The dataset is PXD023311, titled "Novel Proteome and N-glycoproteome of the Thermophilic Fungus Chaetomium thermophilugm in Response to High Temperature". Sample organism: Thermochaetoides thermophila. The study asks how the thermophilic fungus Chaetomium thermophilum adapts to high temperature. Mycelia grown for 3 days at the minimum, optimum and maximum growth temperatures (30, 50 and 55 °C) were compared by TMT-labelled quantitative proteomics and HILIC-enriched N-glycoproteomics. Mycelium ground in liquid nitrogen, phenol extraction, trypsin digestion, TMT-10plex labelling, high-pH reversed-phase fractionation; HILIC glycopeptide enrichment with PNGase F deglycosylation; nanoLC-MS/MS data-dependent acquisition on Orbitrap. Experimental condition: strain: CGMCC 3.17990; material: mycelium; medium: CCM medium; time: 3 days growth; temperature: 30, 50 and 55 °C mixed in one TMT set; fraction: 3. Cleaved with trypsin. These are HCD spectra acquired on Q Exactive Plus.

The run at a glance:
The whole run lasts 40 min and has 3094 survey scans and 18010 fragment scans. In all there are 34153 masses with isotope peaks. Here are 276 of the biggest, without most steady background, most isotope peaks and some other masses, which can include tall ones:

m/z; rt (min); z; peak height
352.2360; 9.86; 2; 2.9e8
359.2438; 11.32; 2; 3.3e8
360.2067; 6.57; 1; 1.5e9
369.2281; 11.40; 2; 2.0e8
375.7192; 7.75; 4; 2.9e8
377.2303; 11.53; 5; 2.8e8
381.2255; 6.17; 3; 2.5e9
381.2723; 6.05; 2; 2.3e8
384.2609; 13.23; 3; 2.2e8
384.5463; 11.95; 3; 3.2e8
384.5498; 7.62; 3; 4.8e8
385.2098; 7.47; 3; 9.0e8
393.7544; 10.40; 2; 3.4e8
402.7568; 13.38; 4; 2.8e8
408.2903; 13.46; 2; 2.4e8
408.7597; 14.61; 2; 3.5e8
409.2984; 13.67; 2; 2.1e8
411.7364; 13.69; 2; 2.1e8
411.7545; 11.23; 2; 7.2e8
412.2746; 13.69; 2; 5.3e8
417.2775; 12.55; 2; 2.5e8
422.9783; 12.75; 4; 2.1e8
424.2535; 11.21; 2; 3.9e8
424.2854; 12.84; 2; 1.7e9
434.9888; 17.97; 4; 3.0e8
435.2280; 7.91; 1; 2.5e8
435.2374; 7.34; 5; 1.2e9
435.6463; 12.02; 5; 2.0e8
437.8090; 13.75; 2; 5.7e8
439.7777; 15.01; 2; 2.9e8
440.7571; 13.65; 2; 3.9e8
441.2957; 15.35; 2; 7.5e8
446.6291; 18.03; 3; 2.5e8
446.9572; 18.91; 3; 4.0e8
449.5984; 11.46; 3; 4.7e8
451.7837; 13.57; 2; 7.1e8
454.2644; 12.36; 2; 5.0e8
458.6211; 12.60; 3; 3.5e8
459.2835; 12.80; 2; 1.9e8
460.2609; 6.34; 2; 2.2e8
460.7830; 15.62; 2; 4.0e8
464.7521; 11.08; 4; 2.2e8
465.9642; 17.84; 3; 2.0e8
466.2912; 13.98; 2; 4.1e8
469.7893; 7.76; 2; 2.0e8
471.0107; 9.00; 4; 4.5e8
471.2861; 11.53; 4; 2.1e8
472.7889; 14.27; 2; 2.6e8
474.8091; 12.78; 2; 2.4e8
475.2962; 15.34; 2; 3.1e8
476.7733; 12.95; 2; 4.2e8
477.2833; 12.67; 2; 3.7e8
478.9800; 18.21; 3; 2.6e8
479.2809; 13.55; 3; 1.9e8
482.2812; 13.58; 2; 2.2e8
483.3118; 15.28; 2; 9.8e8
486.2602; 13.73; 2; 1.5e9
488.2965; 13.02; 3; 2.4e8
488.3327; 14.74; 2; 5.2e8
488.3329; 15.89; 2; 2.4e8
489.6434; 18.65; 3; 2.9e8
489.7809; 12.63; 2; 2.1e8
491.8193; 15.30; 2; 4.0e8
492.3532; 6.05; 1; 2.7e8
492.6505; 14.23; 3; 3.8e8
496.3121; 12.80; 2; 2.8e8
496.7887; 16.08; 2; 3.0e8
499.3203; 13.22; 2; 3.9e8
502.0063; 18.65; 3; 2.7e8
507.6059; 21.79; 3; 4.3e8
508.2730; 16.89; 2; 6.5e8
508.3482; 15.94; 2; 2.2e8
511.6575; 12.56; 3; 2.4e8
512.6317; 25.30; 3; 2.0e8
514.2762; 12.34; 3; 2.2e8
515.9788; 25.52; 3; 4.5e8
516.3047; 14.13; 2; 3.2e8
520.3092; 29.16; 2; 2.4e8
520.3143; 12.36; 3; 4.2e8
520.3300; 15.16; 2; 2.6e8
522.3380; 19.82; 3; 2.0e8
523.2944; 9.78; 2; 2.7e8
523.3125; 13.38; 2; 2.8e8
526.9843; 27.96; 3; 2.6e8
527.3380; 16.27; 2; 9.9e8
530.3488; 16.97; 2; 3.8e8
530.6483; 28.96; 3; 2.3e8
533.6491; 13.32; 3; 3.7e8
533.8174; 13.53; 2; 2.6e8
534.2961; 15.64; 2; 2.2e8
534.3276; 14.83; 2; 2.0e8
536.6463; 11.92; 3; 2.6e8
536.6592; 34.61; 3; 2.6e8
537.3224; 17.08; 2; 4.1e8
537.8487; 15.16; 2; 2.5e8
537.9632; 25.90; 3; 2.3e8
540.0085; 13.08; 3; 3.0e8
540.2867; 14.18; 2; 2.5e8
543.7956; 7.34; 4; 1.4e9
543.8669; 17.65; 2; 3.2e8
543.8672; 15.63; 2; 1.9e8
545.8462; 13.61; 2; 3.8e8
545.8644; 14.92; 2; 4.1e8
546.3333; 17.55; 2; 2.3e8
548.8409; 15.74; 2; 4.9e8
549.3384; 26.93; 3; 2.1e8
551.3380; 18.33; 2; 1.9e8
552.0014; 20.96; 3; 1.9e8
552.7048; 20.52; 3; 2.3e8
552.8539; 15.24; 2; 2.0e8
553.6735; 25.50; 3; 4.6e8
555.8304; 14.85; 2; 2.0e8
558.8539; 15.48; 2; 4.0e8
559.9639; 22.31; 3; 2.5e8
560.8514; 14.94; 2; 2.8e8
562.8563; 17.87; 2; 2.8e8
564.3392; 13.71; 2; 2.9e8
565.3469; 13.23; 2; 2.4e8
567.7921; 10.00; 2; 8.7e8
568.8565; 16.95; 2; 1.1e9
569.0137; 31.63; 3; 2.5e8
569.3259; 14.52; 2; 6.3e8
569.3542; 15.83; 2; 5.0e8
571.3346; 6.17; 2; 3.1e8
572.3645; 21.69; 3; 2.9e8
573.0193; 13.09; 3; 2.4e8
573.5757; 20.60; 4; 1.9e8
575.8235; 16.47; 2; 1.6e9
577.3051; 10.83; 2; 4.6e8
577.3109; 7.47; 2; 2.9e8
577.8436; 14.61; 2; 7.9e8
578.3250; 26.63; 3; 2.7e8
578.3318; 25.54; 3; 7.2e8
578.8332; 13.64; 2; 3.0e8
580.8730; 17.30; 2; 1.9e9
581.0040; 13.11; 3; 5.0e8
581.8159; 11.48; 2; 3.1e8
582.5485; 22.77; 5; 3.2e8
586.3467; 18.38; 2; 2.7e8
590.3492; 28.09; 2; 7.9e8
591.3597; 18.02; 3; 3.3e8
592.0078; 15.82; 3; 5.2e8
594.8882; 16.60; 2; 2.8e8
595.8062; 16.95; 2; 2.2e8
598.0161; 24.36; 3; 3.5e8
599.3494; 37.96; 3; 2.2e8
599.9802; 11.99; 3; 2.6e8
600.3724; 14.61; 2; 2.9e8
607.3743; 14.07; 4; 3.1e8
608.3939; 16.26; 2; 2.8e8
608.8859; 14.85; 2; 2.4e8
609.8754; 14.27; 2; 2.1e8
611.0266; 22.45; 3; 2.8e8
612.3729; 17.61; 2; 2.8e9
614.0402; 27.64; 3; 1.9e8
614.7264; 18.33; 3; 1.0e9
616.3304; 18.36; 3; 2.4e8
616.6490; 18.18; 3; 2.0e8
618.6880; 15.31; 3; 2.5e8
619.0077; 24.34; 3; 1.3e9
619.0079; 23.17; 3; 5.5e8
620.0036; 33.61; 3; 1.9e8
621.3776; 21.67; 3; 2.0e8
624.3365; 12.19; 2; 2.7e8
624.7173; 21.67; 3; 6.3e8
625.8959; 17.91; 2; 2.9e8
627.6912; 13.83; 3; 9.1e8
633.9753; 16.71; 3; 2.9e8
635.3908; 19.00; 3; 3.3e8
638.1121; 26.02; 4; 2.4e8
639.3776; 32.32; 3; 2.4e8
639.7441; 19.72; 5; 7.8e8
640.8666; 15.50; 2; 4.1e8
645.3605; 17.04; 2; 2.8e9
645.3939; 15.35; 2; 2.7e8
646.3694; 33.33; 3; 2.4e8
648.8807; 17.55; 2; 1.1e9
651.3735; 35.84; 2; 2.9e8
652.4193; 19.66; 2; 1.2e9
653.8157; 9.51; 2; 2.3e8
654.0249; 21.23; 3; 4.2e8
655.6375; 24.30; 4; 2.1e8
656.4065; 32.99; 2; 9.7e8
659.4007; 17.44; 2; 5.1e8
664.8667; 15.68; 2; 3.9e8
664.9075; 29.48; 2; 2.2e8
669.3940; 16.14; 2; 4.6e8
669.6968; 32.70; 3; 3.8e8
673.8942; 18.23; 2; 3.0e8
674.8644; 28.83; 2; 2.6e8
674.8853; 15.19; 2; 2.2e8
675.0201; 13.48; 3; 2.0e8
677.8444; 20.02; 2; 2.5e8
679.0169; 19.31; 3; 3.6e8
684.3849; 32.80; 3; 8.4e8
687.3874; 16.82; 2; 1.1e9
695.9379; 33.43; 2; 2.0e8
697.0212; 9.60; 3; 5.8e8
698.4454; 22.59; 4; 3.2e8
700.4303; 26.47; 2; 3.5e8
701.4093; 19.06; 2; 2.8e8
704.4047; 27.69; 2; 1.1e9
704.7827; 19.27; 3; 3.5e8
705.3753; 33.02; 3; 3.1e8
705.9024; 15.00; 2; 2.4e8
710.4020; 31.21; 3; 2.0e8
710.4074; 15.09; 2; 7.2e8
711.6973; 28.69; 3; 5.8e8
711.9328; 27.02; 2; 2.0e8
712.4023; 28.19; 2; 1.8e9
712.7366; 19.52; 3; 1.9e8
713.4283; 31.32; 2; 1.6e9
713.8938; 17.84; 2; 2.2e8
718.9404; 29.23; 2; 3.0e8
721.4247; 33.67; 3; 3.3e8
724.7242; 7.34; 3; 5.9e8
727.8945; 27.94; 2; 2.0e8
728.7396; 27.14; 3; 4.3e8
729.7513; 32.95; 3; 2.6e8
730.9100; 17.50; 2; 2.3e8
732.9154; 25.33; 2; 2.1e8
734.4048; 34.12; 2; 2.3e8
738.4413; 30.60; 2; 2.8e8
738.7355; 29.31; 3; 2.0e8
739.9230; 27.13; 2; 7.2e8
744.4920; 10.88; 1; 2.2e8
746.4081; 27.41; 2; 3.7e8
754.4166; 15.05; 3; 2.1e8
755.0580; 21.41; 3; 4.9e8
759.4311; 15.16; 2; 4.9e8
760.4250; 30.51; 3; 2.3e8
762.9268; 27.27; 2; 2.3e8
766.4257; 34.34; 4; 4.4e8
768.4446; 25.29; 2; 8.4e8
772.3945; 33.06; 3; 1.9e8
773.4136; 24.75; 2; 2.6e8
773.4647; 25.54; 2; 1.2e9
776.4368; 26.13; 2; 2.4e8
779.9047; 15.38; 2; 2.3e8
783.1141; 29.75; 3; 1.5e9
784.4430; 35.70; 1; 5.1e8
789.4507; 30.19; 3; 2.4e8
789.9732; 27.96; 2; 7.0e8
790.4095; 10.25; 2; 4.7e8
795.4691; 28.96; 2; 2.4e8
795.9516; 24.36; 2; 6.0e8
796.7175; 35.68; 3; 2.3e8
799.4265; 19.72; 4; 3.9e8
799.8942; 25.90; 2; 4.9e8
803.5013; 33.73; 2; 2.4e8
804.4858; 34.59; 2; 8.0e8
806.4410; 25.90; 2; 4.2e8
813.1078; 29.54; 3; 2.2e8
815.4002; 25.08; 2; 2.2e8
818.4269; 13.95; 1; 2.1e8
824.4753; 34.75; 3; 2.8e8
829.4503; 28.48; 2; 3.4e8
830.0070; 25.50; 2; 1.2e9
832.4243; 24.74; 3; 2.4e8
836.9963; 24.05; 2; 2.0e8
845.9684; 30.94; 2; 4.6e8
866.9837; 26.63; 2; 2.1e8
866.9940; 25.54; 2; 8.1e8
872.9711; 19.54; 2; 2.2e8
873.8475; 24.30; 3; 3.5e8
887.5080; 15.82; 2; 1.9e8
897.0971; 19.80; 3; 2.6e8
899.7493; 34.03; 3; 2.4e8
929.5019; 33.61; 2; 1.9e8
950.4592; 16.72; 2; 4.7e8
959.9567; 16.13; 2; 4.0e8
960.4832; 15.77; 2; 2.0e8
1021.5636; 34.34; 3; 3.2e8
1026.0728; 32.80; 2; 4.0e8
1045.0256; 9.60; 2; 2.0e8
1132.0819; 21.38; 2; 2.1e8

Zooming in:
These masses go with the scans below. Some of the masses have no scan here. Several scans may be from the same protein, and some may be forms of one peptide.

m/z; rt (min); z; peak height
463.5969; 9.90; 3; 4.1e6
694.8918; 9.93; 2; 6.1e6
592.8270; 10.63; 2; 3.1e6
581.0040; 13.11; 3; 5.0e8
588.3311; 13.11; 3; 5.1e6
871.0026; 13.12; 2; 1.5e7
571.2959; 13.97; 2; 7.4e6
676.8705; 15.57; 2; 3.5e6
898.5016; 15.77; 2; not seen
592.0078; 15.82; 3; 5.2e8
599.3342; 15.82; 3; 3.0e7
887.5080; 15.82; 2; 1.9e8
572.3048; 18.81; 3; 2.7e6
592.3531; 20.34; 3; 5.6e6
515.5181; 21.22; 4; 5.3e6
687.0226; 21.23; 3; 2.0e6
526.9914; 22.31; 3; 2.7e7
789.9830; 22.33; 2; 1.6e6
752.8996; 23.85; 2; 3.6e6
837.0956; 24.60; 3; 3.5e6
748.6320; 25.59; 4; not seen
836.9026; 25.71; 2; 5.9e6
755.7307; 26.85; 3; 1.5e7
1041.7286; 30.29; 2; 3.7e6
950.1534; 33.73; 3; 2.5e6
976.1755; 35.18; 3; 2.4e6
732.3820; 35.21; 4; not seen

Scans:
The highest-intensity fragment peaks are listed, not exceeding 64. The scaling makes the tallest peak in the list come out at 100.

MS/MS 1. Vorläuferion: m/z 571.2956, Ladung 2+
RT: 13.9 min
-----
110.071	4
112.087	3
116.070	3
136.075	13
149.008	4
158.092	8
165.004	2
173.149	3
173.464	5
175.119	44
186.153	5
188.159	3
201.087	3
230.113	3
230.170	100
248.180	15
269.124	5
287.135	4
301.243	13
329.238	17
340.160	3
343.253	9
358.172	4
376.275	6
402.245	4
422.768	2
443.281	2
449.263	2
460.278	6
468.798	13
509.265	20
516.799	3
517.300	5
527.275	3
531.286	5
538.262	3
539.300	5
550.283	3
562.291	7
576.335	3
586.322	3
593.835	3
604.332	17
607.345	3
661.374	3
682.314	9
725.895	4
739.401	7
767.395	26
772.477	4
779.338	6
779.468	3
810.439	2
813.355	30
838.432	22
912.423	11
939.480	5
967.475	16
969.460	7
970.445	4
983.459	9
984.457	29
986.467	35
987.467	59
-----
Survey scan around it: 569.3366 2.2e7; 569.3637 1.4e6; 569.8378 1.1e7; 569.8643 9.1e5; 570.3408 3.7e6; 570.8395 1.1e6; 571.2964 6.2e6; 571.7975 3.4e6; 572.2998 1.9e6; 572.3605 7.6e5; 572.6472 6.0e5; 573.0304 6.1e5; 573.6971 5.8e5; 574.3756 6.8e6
Putative IDs:
  [+229.1629]-VMGSYAER [very high]
Identified fragments: 175.119 -> y1, 538.262 -> y4, 682.314 -> y6, 813.355 -> y7, 329.238 -> b1, 460.278 -> b2, 517.300 -> b3, 604.332 -> b4, 767.395 -> b5, 838.432 -> b6, 967.475 -> b7, 158.092 -> y1-NH3, 287.135 -> y2-NH3, 358.172 -> y3-NH3, 586.322 -> b4-H2O, 301.243 -> a1, 576.335 -> a4, 739.401 -> a5, 810.439 -> a6, 939.480 -> a7, 562.291 -> precursor-H2O^2, 112.087 -> R-NH3 immonium, 136.075 -> Y immonium, 230.170 -> cleaved tag

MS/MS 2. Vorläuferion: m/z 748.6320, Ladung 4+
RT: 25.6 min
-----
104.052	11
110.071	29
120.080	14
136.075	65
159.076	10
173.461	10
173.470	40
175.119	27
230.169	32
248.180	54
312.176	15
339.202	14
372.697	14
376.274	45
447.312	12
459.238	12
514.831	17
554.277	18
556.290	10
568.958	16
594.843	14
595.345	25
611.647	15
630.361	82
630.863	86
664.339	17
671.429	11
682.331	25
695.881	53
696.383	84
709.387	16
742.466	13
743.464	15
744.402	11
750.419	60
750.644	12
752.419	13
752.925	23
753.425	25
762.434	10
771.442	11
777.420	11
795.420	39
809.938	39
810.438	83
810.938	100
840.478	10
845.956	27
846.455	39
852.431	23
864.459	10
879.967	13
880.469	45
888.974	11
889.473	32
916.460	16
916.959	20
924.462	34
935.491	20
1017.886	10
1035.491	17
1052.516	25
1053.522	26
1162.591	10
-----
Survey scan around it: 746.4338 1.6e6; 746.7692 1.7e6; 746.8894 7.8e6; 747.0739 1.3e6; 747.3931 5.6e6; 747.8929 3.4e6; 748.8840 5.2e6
Putative IDs:
  [+229.1629]-K[+229.1629]LQAEC[+57.0215]AMIDASYQELQNQHR [very high]
Identified fragments: 175.119 -> y1, 312.176 -> y2, 554.277 -> y4, 682.331 -> y5, 795.420 -> y6, 924.462 -> y7, 1052.516 -> y8, 514.831 -> b5^2, 594.843 -> b6^2, 630.361 -> b7^2, 695.881 -> b8^2, 752.419 -> b9^2, 809.938 -> b10^2, 888.974 -> b12^2, 1035.491 -> y8-NH3, 879.967 -> b12-H2O^2, 104.052 -> M immonium, 110.071 -> H immonium, 136.075 -> Y immonium, 230.169 -> cleaved tag, 630.863 -> b7^2 iso1, 696.383 -> b8^2 iso1, 752.925 -> b9^2 iso1, 753.425 -> b9^2 iso2, 1053.522 -> y8 iso1

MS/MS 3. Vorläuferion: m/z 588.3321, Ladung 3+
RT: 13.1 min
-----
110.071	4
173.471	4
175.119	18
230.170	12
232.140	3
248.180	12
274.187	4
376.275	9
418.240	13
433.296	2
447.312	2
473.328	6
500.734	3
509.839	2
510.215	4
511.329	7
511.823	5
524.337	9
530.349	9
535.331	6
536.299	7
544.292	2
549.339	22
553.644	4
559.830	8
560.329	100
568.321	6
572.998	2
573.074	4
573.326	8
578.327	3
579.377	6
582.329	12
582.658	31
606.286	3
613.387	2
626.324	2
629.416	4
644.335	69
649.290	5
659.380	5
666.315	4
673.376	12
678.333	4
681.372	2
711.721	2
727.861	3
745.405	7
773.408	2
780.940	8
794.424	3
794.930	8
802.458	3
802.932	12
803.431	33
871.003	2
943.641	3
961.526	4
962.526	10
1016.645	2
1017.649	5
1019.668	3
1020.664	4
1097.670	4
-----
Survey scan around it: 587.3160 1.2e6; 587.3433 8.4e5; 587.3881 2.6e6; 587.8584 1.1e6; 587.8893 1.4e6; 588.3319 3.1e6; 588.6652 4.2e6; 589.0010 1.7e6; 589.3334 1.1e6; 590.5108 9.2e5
Putative IDs: none found

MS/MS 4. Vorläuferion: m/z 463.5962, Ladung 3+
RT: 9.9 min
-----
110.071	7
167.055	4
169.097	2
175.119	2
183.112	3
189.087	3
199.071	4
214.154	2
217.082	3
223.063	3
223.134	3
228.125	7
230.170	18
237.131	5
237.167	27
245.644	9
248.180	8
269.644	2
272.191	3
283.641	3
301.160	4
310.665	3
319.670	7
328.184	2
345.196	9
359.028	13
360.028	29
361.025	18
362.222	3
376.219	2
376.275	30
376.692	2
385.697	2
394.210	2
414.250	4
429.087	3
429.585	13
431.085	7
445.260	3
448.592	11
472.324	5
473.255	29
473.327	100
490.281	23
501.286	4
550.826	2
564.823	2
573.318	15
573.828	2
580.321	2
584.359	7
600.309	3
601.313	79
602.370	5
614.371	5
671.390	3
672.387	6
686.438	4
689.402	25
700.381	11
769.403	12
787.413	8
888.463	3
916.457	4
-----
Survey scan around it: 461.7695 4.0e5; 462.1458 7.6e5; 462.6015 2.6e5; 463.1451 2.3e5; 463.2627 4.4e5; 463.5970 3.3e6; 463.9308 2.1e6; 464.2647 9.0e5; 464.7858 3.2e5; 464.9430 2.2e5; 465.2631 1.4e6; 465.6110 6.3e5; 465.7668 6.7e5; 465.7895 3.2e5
Putative IDs:
  [+229.1629]-DQQVSEPK[+229.1629] [very high]
Identified fragments: 376.275 -> y1, 473.327 -> y2, 237.167 -> y2^2, 602.370 -> y3, 689.402 -> y4, 345.196 -> b1, 473.255 -> b2, 601.313 -> b3, 700.381 -> b4, 787.413 -> b5, 916.457 -> b6, 584.359 -> y3-H2O, 671.390 -> y4-H2O, 769.403 -> b5-H2O, 445.260 -> a2, 573.318 -> a3, 672.387 -> a4, 888.463 -> a6, 189.087 -> internal-SE-CO, 199.071 -> internal-SE-H2O, 217.082 -> internal-SE, 230.170 -> cleaved tag

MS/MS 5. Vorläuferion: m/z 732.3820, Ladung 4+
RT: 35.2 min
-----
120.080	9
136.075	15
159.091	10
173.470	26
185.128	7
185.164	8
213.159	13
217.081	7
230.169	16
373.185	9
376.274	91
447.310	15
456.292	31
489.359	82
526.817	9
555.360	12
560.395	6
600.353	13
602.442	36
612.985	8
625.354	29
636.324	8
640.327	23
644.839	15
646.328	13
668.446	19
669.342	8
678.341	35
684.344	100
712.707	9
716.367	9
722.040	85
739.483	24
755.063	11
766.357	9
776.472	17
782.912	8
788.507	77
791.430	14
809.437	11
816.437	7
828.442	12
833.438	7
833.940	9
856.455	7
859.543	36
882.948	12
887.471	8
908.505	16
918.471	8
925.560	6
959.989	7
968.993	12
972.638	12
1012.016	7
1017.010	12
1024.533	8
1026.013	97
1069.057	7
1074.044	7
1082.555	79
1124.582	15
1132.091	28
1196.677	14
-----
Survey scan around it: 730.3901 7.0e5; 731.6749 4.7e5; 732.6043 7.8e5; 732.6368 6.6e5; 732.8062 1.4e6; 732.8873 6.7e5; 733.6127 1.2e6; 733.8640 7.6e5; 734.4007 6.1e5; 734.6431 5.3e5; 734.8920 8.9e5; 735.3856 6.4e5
Putative IDs:
  [+229.1629]-TFFPSVTDYDLGSAPSSWALVPAIR [high]
Identified fragments: 456.292 -> y4, 555.360 -> y5, 668.446 -> y6, 739.483 -> y7, 925.560 -> y8, 1196.677 -> y11, 625.354 -> b3, 809.437 -> b5, 908.505 -> b6, 1124.582 -> b8, 791.430 -> b5-H2O, 120.080 -> F immonium, 136.075 -> Y immonium, 159.091 -> W immonium, 230.169 -> cleaved tag

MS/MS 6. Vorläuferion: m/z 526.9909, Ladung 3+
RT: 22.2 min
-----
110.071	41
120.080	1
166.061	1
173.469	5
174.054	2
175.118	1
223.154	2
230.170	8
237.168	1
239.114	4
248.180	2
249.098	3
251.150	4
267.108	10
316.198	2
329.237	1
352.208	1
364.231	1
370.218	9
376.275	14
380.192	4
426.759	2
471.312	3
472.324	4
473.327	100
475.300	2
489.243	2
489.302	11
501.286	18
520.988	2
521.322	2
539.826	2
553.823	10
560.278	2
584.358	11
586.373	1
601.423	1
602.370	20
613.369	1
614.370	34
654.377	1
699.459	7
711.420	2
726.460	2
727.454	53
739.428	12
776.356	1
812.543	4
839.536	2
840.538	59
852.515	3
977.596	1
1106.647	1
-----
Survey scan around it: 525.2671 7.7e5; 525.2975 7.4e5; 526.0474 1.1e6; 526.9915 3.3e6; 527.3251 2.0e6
Putative IDs:
  [+229.1629]-VGDLILHEPK[+229.1629] [very high]
Identified fragments: 376.275 -> y1, 473.327 -> y2, 237.168 -> y2^2, 602.370 -> y3, 739.428 -> y4, 370.218 -> y4^2, 852.515 -> y5, 426.759 -> y5^2, 329.237 -> b1, 501.286 -> b3, 614.370 -> b4, 727.454 -> b5, 840.538 -> b6, 977.596 -> b7, 489.302 -> b7^2, 1106.647 -> b8, 553.823 -> b8^2, 584.358 -> y3-H2O, 586.373 -> a4, 699.459 -> a5, 812.543 -> a6, 520.988 -> precursor-H2O^3, 223.154 -> internal-LH-CO, 239.114 -> internal-HE-CO, 249.098 -> internal-HE-H2O, 251.150 -> internal-LH, 267.108 -> internal-HE, 364.231 -> internal-ILH, 380.192 -> internal-LHE, 110.071 -> H immonium, 230.170 -> cleaved tag, 521.322 -> precursor-H2O^3 iso1

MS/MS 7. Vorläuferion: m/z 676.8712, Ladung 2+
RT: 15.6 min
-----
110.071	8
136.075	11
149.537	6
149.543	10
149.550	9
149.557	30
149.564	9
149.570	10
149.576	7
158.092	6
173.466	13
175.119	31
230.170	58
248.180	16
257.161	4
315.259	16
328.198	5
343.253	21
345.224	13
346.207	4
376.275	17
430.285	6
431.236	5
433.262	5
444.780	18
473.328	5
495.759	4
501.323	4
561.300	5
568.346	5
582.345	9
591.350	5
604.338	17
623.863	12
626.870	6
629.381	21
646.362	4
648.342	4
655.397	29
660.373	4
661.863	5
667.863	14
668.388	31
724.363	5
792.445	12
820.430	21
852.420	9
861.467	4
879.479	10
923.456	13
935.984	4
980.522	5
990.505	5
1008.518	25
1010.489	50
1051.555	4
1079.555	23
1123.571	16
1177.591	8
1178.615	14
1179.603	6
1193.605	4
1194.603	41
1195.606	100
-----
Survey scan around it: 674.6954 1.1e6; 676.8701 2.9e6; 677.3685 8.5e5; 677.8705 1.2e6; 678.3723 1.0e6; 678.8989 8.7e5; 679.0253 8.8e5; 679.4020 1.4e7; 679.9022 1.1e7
Putative IDs:
  [+229.1629]-ISAQYSQ[+0.9840]AVR [very high]
Identified fragments: 175.119 -> y1, 345.224 -> y3, 561.300 -> y5, 724.363 -> y6, 852.420 -> y7, 923.456 -> y8, 1010.489 -> y9, 343.253 -> b1, 430.285 -> b2, 501.323 -> b3, 629.381 -> b4, 792.445 -> b5, 879.479 -> b6, 1008.518 -> b7, 1079.555 -> b8, 1178.615 -> b9, 158.092 -> y1-NH3, 257.161 -> y2-NH3, 328.198 -> y3-NH3, 861.467 -> b6-H2O, 990.505 -> b7-H2O, 315.259 -> a1, 473.328 -> a3, 980.522 -> a7, 1051.555 -> a8, 667.863 -> precursor-H2O^2, 136.075 -> Y immonium, 230.170 -> cleaved tag

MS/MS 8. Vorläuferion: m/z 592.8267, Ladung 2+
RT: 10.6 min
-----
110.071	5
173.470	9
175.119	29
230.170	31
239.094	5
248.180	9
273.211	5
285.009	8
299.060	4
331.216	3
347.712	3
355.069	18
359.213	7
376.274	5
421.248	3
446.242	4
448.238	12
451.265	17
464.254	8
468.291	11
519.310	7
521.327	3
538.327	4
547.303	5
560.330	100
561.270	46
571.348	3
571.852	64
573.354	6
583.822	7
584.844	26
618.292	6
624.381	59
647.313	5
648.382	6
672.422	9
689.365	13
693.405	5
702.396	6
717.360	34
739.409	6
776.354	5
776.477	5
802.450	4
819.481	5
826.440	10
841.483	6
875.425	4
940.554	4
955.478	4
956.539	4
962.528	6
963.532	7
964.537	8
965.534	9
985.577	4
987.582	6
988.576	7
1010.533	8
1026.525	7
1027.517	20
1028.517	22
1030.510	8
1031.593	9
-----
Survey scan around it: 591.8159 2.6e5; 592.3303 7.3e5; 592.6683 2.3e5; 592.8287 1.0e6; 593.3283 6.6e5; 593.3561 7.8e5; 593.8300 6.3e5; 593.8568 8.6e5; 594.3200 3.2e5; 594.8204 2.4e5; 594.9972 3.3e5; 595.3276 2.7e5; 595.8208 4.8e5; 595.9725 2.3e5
Putative IDs:
  [+229.1629]-ESN[+0.9840]GVPPVR [very high]
Identified fragments: 175.119 -> y1, 468.291 -> y4, 624.381 -> y6, 739.409 -> y7, 826.440 -> y8, 359.213 -> b1, 446.242 -> b2, 561.270 -> b3, 618.292 -> b4, 717.360 -> b5, 1010.533 -> b8, 451.265 -> y4-NH3, 331.216 -> a1, 689.365 -> a5, 583.822 -> precursor-H2O^2, 230.170 -> cleaved tag

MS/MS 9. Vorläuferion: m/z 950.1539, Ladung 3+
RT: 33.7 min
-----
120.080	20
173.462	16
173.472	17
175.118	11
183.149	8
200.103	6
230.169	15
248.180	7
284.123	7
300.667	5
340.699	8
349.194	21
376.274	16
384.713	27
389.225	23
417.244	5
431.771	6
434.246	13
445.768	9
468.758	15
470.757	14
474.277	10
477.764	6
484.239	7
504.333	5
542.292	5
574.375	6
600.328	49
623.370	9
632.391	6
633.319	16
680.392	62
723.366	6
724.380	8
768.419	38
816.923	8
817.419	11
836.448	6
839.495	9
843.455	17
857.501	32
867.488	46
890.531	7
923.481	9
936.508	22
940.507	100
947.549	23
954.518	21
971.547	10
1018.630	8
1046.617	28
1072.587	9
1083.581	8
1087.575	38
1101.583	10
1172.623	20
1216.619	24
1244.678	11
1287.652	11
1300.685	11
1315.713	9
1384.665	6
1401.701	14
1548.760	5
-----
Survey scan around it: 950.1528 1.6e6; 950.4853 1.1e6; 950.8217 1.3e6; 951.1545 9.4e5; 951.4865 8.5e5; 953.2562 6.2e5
Putative IDs:
  [+229.1629]-AANNPAVSFAQFNAEFPPISELER [very high]
Identified fragments: 175.118 -> y1, 417.244 -> y3, 633.319 -> y5, 843.455 -> y7, 940.507 -> y8, 470.757 -> y8^2, 1087.575 -> y9, 1216.619 -> y10, 1287.652 -> y11, 1401.701 -> y12, 1548.760 -> y13, 600.328 -> b4, 768.419 -> b6, 867.488 -> b7, 954.518 -> b8, 1101.583 -> b9, 1172.623 -> b10, 1300.685 -> b11, 923.481 -> y8-NH3, 1384.665 -> y12-NH3, 936.508 -> b8-H2O, 1083.581 -> b9-H2O, 839.495 -> a7, 200.103 -> internal-AQ, 120.080 -> F immonium, 230.169 -> cleaved tag

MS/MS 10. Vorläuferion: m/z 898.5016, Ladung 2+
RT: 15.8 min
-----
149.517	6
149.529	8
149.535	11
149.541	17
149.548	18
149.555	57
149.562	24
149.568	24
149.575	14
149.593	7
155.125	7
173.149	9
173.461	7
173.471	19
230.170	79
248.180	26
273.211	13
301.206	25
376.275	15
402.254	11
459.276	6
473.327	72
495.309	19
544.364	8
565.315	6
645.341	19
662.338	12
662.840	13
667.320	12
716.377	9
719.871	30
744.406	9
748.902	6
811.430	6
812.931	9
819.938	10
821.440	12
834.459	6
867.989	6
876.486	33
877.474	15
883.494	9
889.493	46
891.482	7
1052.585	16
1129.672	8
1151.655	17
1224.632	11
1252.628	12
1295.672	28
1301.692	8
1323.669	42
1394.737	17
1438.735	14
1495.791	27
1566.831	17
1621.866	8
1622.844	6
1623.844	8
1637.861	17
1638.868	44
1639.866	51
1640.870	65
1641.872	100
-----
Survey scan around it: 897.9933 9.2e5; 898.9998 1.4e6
Putative IDs: no confident match

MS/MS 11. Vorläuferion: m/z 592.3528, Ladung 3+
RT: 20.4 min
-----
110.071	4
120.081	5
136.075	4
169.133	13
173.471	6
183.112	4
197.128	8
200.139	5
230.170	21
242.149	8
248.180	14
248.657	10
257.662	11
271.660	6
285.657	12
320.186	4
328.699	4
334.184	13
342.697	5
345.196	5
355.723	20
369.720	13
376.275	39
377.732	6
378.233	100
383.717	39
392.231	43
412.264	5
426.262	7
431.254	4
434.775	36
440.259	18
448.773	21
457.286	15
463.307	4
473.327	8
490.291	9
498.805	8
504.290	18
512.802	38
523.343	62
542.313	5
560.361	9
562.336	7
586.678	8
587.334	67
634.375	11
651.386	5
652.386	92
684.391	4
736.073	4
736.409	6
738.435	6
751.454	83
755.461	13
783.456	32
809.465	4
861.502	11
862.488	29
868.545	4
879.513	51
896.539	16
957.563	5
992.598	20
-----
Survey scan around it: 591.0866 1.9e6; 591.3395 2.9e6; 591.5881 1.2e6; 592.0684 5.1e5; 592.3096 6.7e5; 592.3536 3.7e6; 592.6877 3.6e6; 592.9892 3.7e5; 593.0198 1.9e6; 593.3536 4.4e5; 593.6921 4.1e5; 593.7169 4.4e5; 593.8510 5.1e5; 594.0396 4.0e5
Putative IDs: unknown

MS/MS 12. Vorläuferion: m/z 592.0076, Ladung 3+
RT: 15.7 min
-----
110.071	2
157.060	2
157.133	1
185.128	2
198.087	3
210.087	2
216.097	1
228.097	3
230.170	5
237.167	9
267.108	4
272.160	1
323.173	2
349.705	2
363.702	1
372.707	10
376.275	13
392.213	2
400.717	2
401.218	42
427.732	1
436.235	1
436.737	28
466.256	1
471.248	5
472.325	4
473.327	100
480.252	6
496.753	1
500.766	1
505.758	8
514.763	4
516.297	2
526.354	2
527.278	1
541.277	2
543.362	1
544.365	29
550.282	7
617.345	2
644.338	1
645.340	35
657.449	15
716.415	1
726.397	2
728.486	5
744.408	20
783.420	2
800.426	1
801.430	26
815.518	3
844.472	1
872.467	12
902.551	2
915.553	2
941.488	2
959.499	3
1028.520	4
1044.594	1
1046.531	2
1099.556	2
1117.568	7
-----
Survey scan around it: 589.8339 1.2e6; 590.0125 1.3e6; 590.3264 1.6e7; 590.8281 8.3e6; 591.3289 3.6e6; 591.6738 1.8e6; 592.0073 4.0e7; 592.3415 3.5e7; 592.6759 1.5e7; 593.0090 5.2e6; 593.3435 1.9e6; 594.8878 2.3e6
Putative IDs:
  [+229.1629]-ATGGEVGASSALAPK[+229.1629] [very high]
Identified fragments: 376.275 -> y1, 473.327 -> y2, 237.167 -> y2^2, 544.365 -> y3, 657.449 -> y4, 728.486 -> y5, 815.518 -> y6, 902.551 -> y7, 516.297 -> b4, 645.340 -> b5, 744.408 -> b6, 801.430 -> b7, 872.467 -> b8, 959.499 -> b9, 1046.531 -> b10, 1117.568 -> b11, 526.354 -> y3-H2O, 726.397 -> b6-H2O, 783.420 -> b7-H2O, 941.488 -> b9-H2O, 1028.520 -> b10-H2O, 1099.556 -> b11-H2O, 617.345 -> a5, 716.415 -> a6, 844.472 -> a8, 157.133 -> internal-AL-CO, 185.128 -> internal-AL, 198.087 -> internal-TGG-H2O, 216.097 -> internal-TGG, 272.160 -> internal-SAL, 230.170 -> cleaved tag

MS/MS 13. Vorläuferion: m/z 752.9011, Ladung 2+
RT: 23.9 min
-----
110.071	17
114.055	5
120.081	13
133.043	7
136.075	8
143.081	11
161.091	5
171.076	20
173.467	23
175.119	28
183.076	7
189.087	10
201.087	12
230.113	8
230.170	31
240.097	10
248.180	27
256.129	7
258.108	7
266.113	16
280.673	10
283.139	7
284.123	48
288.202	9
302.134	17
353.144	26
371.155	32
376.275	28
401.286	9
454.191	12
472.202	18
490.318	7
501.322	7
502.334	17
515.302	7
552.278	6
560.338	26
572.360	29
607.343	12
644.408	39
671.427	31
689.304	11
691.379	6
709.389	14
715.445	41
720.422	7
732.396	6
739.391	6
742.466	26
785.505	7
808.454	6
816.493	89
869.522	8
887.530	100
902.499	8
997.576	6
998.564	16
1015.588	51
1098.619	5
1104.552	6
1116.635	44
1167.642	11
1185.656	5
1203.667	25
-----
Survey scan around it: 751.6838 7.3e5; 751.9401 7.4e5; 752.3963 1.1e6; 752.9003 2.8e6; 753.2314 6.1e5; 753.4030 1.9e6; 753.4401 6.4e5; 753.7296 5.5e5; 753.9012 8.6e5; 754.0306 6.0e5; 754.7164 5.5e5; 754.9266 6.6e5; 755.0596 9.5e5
Putative IDs:
  [+42.0106]-ASTSTQATAAATLLR [very high]
Identified fragments: 175.119 -> y1, 288.202 -> y2, 401.286 -> y3, 502.334 -> y4, 644.408 -> y6, 715.445 -> y7, 816.493 -> y8, 887.530 -> y9, 1015.588 -> y10, 1116.635 -> y11, 1203.667 -> y12, 114.055 -> b1, 201.087 -> b2, 302.134 -> b3, 689.304 -> b7, 869.522 -> y9-H2O, 997.576 -> y10-H2O, 998.564 -> y10-NH3, 1098.619 -> y11-H2O, 1185.656 -> y12-H2O, 183.076 -> b2-H2O, 284.123 -> b3-H2O, 371.155 -> b4-H2O, 472.202 -> b5-H2O, 143.081 -> internal-AA, 161.091 -> internal-ST-CO, 171.076 -> internal-ST-H2O, 189.087 -> internal-ST, 230.113 -> internal-TQ

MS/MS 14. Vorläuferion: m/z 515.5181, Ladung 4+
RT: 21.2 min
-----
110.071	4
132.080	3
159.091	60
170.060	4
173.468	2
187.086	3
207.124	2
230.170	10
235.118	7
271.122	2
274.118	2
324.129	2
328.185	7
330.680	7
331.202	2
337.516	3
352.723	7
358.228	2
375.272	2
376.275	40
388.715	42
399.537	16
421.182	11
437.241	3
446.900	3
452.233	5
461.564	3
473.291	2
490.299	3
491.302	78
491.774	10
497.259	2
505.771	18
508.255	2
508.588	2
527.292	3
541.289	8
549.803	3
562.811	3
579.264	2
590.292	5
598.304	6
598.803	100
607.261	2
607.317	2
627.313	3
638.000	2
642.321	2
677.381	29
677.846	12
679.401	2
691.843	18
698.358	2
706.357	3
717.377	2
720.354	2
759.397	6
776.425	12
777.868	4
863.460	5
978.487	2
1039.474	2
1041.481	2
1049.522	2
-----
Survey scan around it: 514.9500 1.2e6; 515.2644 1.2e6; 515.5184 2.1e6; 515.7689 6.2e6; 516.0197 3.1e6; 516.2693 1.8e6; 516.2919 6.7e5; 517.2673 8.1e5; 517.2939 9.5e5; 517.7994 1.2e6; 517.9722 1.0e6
Putative IDs:
  [+229.1629]-QFRDPHADWWDK[+229.1629] [very high]
Identified fragments: 376.275 -> y1, 491.302 -> y2, 677.381 -> y3, 863.460 -> y4, 978.487 -> y5, 1049.522 -> y6, 642.321 -> y8^2, 358.228 -> b1, 331.202 -> b3^2, 776.425 -> b4, 388.715 -> b4^2, 437.241 -> b5^2, 505.771 -> b6^2, 337.516 -> b6^3, 541.289 -> b7^2, 598.803 -> b8^2, 399.537 -> b8^3, 691.843 -> b9^2, 461.564 -> b9^3, 473.291 -> y2-H2O, 330.680 -> y3-NH3^2, 759.397 -> b4-NH3, 497.259 -> b6-NH3^2, 590.292 -> b8-NH3^2, 207.124 -> internal-PH-CO, 235.118 -> internal-PH, 324.129 -> internal-HAD, 421.182 -> internal-DPHA, 607.261 -> internal-PHADW, 110.071 -> H immonium, 159.091 -> W immonium, 230.170 -> cleaved tag

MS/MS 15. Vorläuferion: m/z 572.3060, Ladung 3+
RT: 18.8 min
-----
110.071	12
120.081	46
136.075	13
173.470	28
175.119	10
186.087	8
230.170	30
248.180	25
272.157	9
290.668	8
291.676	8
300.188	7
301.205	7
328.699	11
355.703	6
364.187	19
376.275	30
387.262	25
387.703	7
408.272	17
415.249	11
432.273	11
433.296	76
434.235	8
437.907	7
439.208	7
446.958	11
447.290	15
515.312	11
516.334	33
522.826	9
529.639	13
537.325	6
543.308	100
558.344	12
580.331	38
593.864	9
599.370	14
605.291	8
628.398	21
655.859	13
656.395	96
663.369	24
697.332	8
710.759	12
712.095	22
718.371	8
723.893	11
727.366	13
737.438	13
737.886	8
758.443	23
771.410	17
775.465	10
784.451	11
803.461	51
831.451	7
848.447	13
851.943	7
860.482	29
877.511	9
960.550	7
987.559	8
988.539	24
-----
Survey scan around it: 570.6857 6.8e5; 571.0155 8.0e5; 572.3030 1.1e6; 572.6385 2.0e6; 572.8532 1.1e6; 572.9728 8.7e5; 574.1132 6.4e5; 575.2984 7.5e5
Putative IDs:
  [+229.1629]-ANQLFGQM[+15.9949]M[+15.9949]GK[+229.1629] [very high]
Identified fragments: 376.275 -> y1, 433.296 -> y2, 580.331 -> y3, 290.668 -> y3^2, 727.366 -> y4, 364.187 -> y4^2, 301.205 -> b1, 415.249 -> b2, 543.308 -> b3, 656.395 -> b4, 803.461 -> b5, 860.482 -> b6, 988.539 -> b7, 516.334 -> y3-CH4SO, 663.369 -> y4-CH4SO, 848.447 -> y6-CH4SO, 515.312 -> a3, 628.398 -> a4, 775.465 -> a5, 960.550 -> a7, 186.087 -> internal-GQ, 120.081 -> F immonium, 230.170 -> cleaved tag

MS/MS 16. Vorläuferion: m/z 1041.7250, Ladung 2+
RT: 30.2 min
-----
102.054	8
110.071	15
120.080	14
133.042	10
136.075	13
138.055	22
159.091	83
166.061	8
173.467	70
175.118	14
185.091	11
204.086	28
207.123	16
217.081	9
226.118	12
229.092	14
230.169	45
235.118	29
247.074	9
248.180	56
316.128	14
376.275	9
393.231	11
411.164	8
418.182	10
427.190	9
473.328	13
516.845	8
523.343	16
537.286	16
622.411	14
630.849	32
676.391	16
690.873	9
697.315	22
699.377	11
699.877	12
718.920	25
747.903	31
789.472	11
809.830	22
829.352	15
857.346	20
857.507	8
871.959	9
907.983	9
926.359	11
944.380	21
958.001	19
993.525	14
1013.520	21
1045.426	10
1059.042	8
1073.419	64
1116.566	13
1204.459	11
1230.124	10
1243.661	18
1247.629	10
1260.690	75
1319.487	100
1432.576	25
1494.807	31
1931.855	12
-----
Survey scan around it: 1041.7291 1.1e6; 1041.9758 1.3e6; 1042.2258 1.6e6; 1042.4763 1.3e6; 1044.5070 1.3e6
Putative IDs: unknown

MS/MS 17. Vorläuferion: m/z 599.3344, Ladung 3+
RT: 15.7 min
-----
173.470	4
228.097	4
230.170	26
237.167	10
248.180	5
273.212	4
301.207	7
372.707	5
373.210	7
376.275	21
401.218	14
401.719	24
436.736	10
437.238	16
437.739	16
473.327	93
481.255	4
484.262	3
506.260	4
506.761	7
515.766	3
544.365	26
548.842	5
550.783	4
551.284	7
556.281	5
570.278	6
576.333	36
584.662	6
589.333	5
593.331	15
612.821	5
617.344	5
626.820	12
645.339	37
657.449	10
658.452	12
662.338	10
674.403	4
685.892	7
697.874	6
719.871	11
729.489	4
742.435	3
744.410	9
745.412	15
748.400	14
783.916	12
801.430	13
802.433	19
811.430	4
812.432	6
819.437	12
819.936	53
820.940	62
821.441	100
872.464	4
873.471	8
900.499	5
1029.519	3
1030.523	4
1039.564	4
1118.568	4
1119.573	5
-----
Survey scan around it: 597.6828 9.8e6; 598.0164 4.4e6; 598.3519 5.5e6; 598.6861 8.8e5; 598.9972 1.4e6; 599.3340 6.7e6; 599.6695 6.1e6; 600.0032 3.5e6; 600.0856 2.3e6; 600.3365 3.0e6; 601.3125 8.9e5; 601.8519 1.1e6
Putative IDs: none found

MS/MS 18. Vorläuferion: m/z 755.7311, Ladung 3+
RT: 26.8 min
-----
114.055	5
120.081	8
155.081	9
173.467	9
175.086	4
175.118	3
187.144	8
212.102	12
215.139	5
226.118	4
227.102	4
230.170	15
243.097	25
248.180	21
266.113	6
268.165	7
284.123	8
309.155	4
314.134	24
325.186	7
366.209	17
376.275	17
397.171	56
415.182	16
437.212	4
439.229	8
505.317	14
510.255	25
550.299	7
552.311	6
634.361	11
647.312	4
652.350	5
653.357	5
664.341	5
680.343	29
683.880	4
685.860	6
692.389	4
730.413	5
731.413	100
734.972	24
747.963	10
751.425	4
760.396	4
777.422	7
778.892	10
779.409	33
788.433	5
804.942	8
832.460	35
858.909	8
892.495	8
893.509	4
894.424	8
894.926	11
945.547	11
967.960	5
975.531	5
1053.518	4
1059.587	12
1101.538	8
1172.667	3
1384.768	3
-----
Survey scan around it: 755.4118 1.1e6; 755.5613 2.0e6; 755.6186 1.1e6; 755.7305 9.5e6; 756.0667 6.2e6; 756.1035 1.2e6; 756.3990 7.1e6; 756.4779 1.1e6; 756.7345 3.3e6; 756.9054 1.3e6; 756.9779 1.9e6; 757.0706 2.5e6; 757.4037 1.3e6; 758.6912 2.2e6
Putative IDs:
  [+42.0106]-AEATIEPGAPNLNLTPEEK[+229.1629] [very high]
Identified fragments: 376.275 -> y1, 505.317 -> y2, 634.361 -> y3, 731.413 -> y4, 366.209 -> y4^2, 832.460 -> y5, 945.547 -> y6, 1059.587 -> y7, 1172.667 -> y8, 692.389 -> y10^2, 804.942 -> y13^2, 114.055 -> b1, 243.097 -> b2, 314.134 -> b3, 415.182 -> b4, 397.171 -> b4-H2O, 510.255 -> b5-H2O, 155.081 -> internal-PG, 187.144 -> internal-TI-CO, 212.102 -> internal-PN, 215.139 -> internal-TI, 226.118 -> internal-PGA, 227.102 -> internal-EP, 266.113 -> internal-EPG-H2O, 284.123 -> internal-EPG, 325.186 -> internal-PNL, 437.212 -> internal-PGAPN, 439.229 -> internal-PNLN, 550.299 -> internal-PGAPNL, 552.311 -> internal-PNLNL, 653.357 -> internal-PNLNLT, 230.170 -> cleaved tag

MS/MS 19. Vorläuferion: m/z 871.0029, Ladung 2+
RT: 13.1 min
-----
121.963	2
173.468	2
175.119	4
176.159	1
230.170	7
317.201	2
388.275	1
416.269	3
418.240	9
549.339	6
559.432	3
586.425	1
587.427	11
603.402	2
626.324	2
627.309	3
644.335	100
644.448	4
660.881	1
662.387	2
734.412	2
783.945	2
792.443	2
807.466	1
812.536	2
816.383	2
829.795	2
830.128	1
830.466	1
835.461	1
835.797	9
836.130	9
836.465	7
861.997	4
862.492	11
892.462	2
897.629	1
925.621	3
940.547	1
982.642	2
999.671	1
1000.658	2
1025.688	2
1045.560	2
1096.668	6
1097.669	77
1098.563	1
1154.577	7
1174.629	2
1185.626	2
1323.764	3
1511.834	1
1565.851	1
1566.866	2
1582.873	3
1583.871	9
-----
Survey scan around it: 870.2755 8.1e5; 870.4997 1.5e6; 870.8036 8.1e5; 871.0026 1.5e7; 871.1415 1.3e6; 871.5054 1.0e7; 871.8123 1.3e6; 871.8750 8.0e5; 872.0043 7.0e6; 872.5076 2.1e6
Putative IDs:
  [+229.1629]-K[+229.1629]GPALGDPESGVR [very high]
Identified fragments: 175.119 -> y1, 418.240 -> y4, 644.335 -> y6, 816.383 -> y8, 1154.577 -> y12, 587.427 -> b1, 644.448 -> b2, 812.536 -> b4, 925.621 -> b5, 982.642 -> b6, 1097.669 -> b7, 549.339 -> b7^2, 1323.764 -> b9, 662.387 -> b9^2, 734.412 -> b11^2, 783.945 -> b12^2, 626.324 -> y6-H2O, 627.309 -> y6-NH3, 559.432 -> a1, 897.629 -> a5, 861.997 -> precursor-H2O^2, 862.492 -> precursor-NH3^2, 230.170 -> cleaved tag

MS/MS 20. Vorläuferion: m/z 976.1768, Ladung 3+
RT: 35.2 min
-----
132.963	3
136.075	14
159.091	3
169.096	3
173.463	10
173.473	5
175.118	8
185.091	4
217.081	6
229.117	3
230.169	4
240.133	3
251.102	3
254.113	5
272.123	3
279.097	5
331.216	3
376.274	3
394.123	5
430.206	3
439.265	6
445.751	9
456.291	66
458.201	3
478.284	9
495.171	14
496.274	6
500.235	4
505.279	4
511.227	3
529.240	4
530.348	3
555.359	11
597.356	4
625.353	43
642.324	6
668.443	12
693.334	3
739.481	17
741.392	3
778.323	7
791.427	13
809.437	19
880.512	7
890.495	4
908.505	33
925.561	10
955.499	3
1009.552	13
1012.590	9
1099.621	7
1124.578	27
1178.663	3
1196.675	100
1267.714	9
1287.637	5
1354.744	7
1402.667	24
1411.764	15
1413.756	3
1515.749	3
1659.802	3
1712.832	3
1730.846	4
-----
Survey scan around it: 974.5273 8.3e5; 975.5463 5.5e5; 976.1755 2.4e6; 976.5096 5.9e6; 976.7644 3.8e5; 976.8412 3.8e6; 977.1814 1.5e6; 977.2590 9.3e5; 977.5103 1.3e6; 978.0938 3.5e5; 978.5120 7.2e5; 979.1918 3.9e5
The same neutral mass as scan 5, at another charge and at about the same time. The peaks in common include that scan's b6, b8, y4, y5, y6, y7, y8 and y11.
Putative IDs:
  [+229.1629]-TFFPSVTDYDLGSAPSSWALVPAIR [very high]
Identified fragments: 175.118 -> y1, 456.291 -> y4, 555.359 -> y5, 668.443 -> y6, 739.481 -> y7, 925.561 -> y8, 1012.590 -> y9, 1099.621 -> y10, 1196.675 -> y11, 1267.714 -> y12, 1354.744 -> y13, 1411.764 -> y14, 331.216 -> b1, 478.284 -> b2, 625.353 -> b3, 809.437 -> b5, 908.505 -> b6, 1009.552 -> b7, 1124.578 -> b8, 1287.637 -> b9, 1402.667 -> b10, 1515.749 -> b11, 1659.802 -> b13, 1730.846 -> b14, 439.265 -> y4-NH3, 1178.663 -> y11-H2O, 791.427 -> b5-H2O, 890.495 -> b6-H2O, 1712.832 -> b14-H2O, 597.356 -> a3, 880.512 -> a6, 169.096 -> internal-AP, 185.091 -> internal-PS, 217.081 -> internal-TD, 229.117 -> internal-DL, 251.102 -> internal-DY-CO, 254.113 -> internal-PSS-H2O, 272.123 -> internal-PSS, 279.097 -> internal-DY, 394.123 -> internal-DYD, 458.201 -> internal-PSSW, 495.171 -> internal-TDYD, 500.235 -> internal-PSVTD, 529.240 -> internal-PSSWA, 642.324 -> internal-PSSWAL, 136.075 -> Y immonium, 159.091 -> W immonium, 230.169 -> cleaved tag

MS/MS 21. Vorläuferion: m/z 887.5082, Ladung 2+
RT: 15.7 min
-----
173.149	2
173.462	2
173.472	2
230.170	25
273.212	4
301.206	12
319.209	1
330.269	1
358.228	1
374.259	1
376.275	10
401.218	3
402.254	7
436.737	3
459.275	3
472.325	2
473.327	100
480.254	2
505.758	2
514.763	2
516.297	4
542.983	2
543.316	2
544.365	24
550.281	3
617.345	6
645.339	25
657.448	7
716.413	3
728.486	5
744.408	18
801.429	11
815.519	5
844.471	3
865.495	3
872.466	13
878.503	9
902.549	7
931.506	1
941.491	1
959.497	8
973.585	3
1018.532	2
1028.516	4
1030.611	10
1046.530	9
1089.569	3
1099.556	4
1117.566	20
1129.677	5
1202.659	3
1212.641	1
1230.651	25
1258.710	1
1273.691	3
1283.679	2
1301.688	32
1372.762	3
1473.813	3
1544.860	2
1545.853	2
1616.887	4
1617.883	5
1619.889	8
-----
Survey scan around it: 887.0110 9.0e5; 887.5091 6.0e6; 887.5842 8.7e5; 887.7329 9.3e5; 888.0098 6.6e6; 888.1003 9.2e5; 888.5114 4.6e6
The same neutral mass as scan 12, in a different charge state and at about the same time. The peaks in common include scan 12's b11, y1, y2, y3, y4, y5, y6 and y7.
Putative IDs:
  [+229.1629]-ATGGEVGASSALAPK[+229.1629] [very high]
Identified fragments: 376.275 -> y1, 473.327 -> y2, 544.365 -> y3, 657.448 -> y4, 728.486 -> y5, 815.519 -> y6, 902.549 -> y7, 973.585 -> y8, 1030.611 -> y9, 1129.677 -> y10, 1258.710 -> y11, 1372.762 -> y13, 1473.813 -> y14, 301.206 -> b1, 402.254 -> b2, 459.275 -> b3, 516.297 -> b4, 645.339 -> b5, 744.408 -> b6, 801.429 -> b7, 872.466 -> b8, 959.497 -> b9, 1046.530 -> b10, 1117.566 -> b11, 1230.651 -> b12, 1301.688 -> b13, 941.491 -> b9-H2O, 1028.516 -> b10-H2O, 1099.556 -> b11-H2O, 1212.641 -> b12-H2O, 1283.679 -> b13-H2O, 273.212 -> a1, 374.259 -> a2, 617.345 -> a5, 716.413 -> a6, 844.471 -> a8, 931.506 -> a9, 1018.532 -> a10, 1089.569 -> a11, 1202.659 -> a12, 1273.691 -> a13, 878.503 -> precursor-H2O^2, 230.170 -> cleaved tag

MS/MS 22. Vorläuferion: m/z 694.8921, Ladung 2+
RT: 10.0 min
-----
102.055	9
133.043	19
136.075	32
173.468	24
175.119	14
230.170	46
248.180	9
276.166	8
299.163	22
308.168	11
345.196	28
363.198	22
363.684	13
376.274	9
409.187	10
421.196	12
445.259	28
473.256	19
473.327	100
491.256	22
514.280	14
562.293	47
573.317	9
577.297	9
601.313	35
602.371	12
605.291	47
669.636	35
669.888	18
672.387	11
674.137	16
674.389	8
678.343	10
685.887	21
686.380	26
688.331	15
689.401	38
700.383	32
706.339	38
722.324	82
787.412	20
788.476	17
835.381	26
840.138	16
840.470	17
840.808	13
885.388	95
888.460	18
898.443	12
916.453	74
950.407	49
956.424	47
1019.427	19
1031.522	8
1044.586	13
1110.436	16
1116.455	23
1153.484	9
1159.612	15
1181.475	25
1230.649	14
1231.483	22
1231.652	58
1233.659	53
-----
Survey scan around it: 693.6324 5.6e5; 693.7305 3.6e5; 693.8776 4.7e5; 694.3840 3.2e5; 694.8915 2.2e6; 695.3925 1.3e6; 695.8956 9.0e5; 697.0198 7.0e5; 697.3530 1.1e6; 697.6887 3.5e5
The same neutral mass as scan 4, in a different charge state and at about the same time. Recurring here: that scan's b3, b4, b5, b6, y1, y2, y3 and y4.
Putative IDs:
  [+229.1629]-DQQVSEPK[+229.1629] [very high]
Identified fragments: 376.274 -> y1, 473.327 -> y2, 602.371 -> y3, 689.401 -> y4, 788.476 -> y5, 1044.586 -> y7, 345.196 -> b1, 473.256 -> b2, 601.313 -> b3, 700.383 -> b4, 787.412 -> b5, 916.453 -> b6, 514.280 -> y7-NH3^2, 898.443 -> b6-H2O, 445.259 -> a2, 573.317 -> a3, 672.387 -> a4, 888.460 -> a6, 685.887 -> precursor-H2O^2, 686.380 -> precursor-NH3^2, 102.055 -> E immonium, 230.170 -> cleaved tag

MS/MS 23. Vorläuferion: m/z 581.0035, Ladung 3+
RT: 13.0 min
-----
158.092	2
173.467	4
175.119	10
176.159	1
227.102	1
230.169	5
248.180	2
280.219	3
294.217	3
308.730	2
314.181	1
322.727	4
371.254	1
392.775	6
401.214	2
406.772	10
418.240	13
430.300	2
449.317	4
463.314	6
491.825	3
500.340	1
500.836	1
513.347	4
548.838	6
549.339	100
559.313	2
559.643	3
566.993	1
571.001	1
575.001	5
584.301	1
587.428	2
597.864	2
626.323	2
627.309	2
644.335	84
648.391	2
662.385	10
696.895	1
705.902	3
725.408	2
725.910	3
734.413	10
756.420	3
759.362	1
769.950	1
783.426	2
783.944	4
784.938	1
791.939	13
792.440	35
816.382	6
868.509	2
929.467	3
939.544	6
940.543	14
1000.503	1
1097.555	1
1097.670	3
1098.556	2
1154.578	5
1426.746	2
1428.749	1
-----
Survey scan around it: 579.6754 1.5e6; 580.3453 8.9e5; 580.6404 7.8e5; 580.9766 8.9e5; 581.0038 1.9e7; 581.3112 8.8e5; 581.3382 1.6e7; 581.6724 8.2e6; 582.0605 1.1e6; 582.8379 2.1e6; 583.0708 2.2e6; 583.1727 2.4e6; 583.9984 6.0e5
The same neutral mass as scan 19, in a different charge state and at about the same time. Recurring here: scan 19's b9^2, b11^2, b12^2, y1, y4, y6, y8 and y12.
Putative IDs:
  [+229.1629]-K[+229.1629]GPALGDPESGVR [very high]
Identified fragments: 175.119 -> y1, 418.240 -> y4, 644.335 -> y6, 759.362 -> y7, 816.382 -> y8, 929.467 -> y9, 1000.503 -> y10, 1097.555 -> y11, 1154.578 -> y12, 587.428 -> b1, 294.217 -> b1^2, 322.727 -> b2^2, 371.254 -> b3^2, 406.772 -> b4^2, 463.314 -> b5^2, 491.825 -> b6^2, 1097.670 -> b7, 549.339 -> b7^2, 597.864 -> b8^2, 662.385 -> b9^2, 705.902 -> b10^2, 734.413 -> b11^2, 783.944 -> b12^2, 158.092 -> y1-NH3, 314.181 -> y3-NH3, 401.214 -> y4-NH3, 626.323 -> y6-H2O, 627.309 -> y6-NH3, 696.895 -> b10-H2O^2, 725.408 -> b11-H2O^2, 575.001 -> precursor-H2O^3, 227.102 -> internal-PE, 230.169 -> cleaved tag, 725.910 -> b11-H2O^2 iso1, 1098.556 -> y11 iso1

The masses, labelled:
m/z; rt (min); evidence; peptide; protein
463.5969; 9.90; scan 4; [+229.1629]-DQQVSEPK[+229.1629]; Uncharacterized protein (G0RYX1)
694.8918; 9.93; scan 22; [+229.1629]-DQQVSEPK[+229.1629]; Uncharacterized protein (G0RYX1)
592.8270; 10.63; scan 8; [+229.1629]-ESN[+0.9840]GVPPVR; Uncharacterized protein (G0RYX1)
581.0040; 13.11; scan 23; [+229.1629]-K[+229.1629]GPALGDPESGVR; SGNH hydrolase-type esterase domain-containing protein (G0S548)
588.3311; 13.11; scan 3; unknown; -
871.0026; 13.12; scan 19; [+229.1629]-K[+229.1629]GPALGDPESGVR; SGNH hydrolase-type esterase domain-containing protein (G0S548)
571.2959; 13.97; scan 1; [+229.1629]-VMGSYAER; Alpha-1,2-galactosyltransferase-like protein (G0RZW6)
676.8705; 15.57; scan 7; [+229.1629]-ISAQYSQ[+0.9840]AVR; SGNH hydrolase-type esterase domain-containing protein (G0S548)
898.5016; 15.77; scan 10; unknown; -
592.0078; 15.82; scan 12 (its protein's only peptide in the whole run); [+229.1629]-ATGGEVGASSALAPK[+229.1629]; 60S ribosomal protein L12-like protein (G0SGH8) (rests on one peptide)
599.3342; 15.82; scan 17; unknown; -
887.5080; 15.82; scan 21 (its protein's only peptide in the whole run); [+229.1629]-ATGGEVGASSALAPK[+229.1629]; 60S ribosomal protein L12-like protein (G0SGH8) (rests on one peptide)
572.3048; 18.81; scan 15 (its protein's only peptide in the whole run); [+229.1629]-ANQLFGQM[+15.9949]M[+15.9949]GK[+229.1629]; AIM41 (rests on one peptide)
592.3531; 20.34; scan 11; unknown; -
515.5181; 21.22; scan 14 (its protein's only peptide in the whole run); [+229.1629]-QFRDPHADWWDK[+229.1629]; NADH dehydrogenase (Ubiquinone)-like protein (G0RXU4) (rests on one peptide)
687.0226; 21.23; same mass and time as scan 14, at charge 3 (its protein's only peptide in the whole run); [+229.1629]-QFRDPHADWWDK[+229.1629]; NADH dehydrogenase (Ubiquinone)-like protein (G0RXU4) (rests on one peptide)
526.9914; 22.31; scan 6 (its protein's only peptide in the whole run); [+229.1629]-VGDLILHEPK[+229.1629]; Uncharacterized protein (G0S347) (rests on one peptide)
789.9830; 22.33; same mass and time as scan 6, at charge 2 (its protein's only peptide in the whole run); [+229.1629]-VGDLILHEPK[+229.1629]; Uncharacterized protein (G0S347) (rests on one peptide)
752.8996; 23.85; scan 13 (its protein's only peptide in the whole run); [+42.0106]-ASTSTQATAAATLLR; Ubiquitin-conjugating enzyme E2 2 (G0S6R1) (rests on one peptide)
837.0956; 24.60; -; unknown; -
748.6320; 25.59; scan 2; [+229.1629]-K[+229.1629]LQAEC[+57.0215]AMIDASYQELQNQHR; Putative calcium ion binding protein (G0S1Y0)
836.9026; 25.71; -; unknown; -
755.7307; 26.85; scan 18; [+42.0106]-AEATIEPGAPNLNLTPEEK[+229.1629]; Putative calcium ion binding protein (G0S1Y0)
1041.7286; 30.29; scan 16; unknown; -
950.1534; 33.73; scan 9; [+229.1629]-AANNPAVSFAQFNAEFPPISELER; Putative calcium ion binding protein (G0S1Y0)
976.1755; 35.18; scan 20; [+229.1629]-TFFPSVTDYDLGSAPSSWALVPAIR; Alpha-1,2-galactosyltransferase-like protein (G0RZW6)
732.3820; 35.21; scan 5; [+229.1629]-TFFPSVTDYDLGSAPSSWALVPAIR; Alpha-1,2-galactosyltransferase-like protein (G0RZW6)

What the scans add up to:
- Scans 1, 5 and 20: 2 peptides of Alpha-1,2-galactosyltransferase-like protein (CTHT_0007880, G0RZW6, Chaetomium thermophilum). These scans cover residues 118-142 and 278-285 of its 330 residues.
- Scans 2, 9 and 18: 3 peptides of Putative calcium ion binding protein (CTHT_0015240, G0S1Y0, Chaetomium thermophilum). These scans cover residues 2-20, 595-615 and 910-933 of its 1274 residues.
- Scans 4, 8 and 22: 2 peptides of Uncharacterized protein (CTHT_0000880, G0RYX1, Chaetomium thermophilum). These scans cover residues 85-92 and 435-443 of its 887 residues.
- Scans 7, 19 and 23: 2 peptides of SGNH hydrolase-type esterase domain-containing protein (CTHT_0024070, G0S548, Chaetomium thermophilum). These scans cover residues 152-161 and 194-206 of its 272 residues.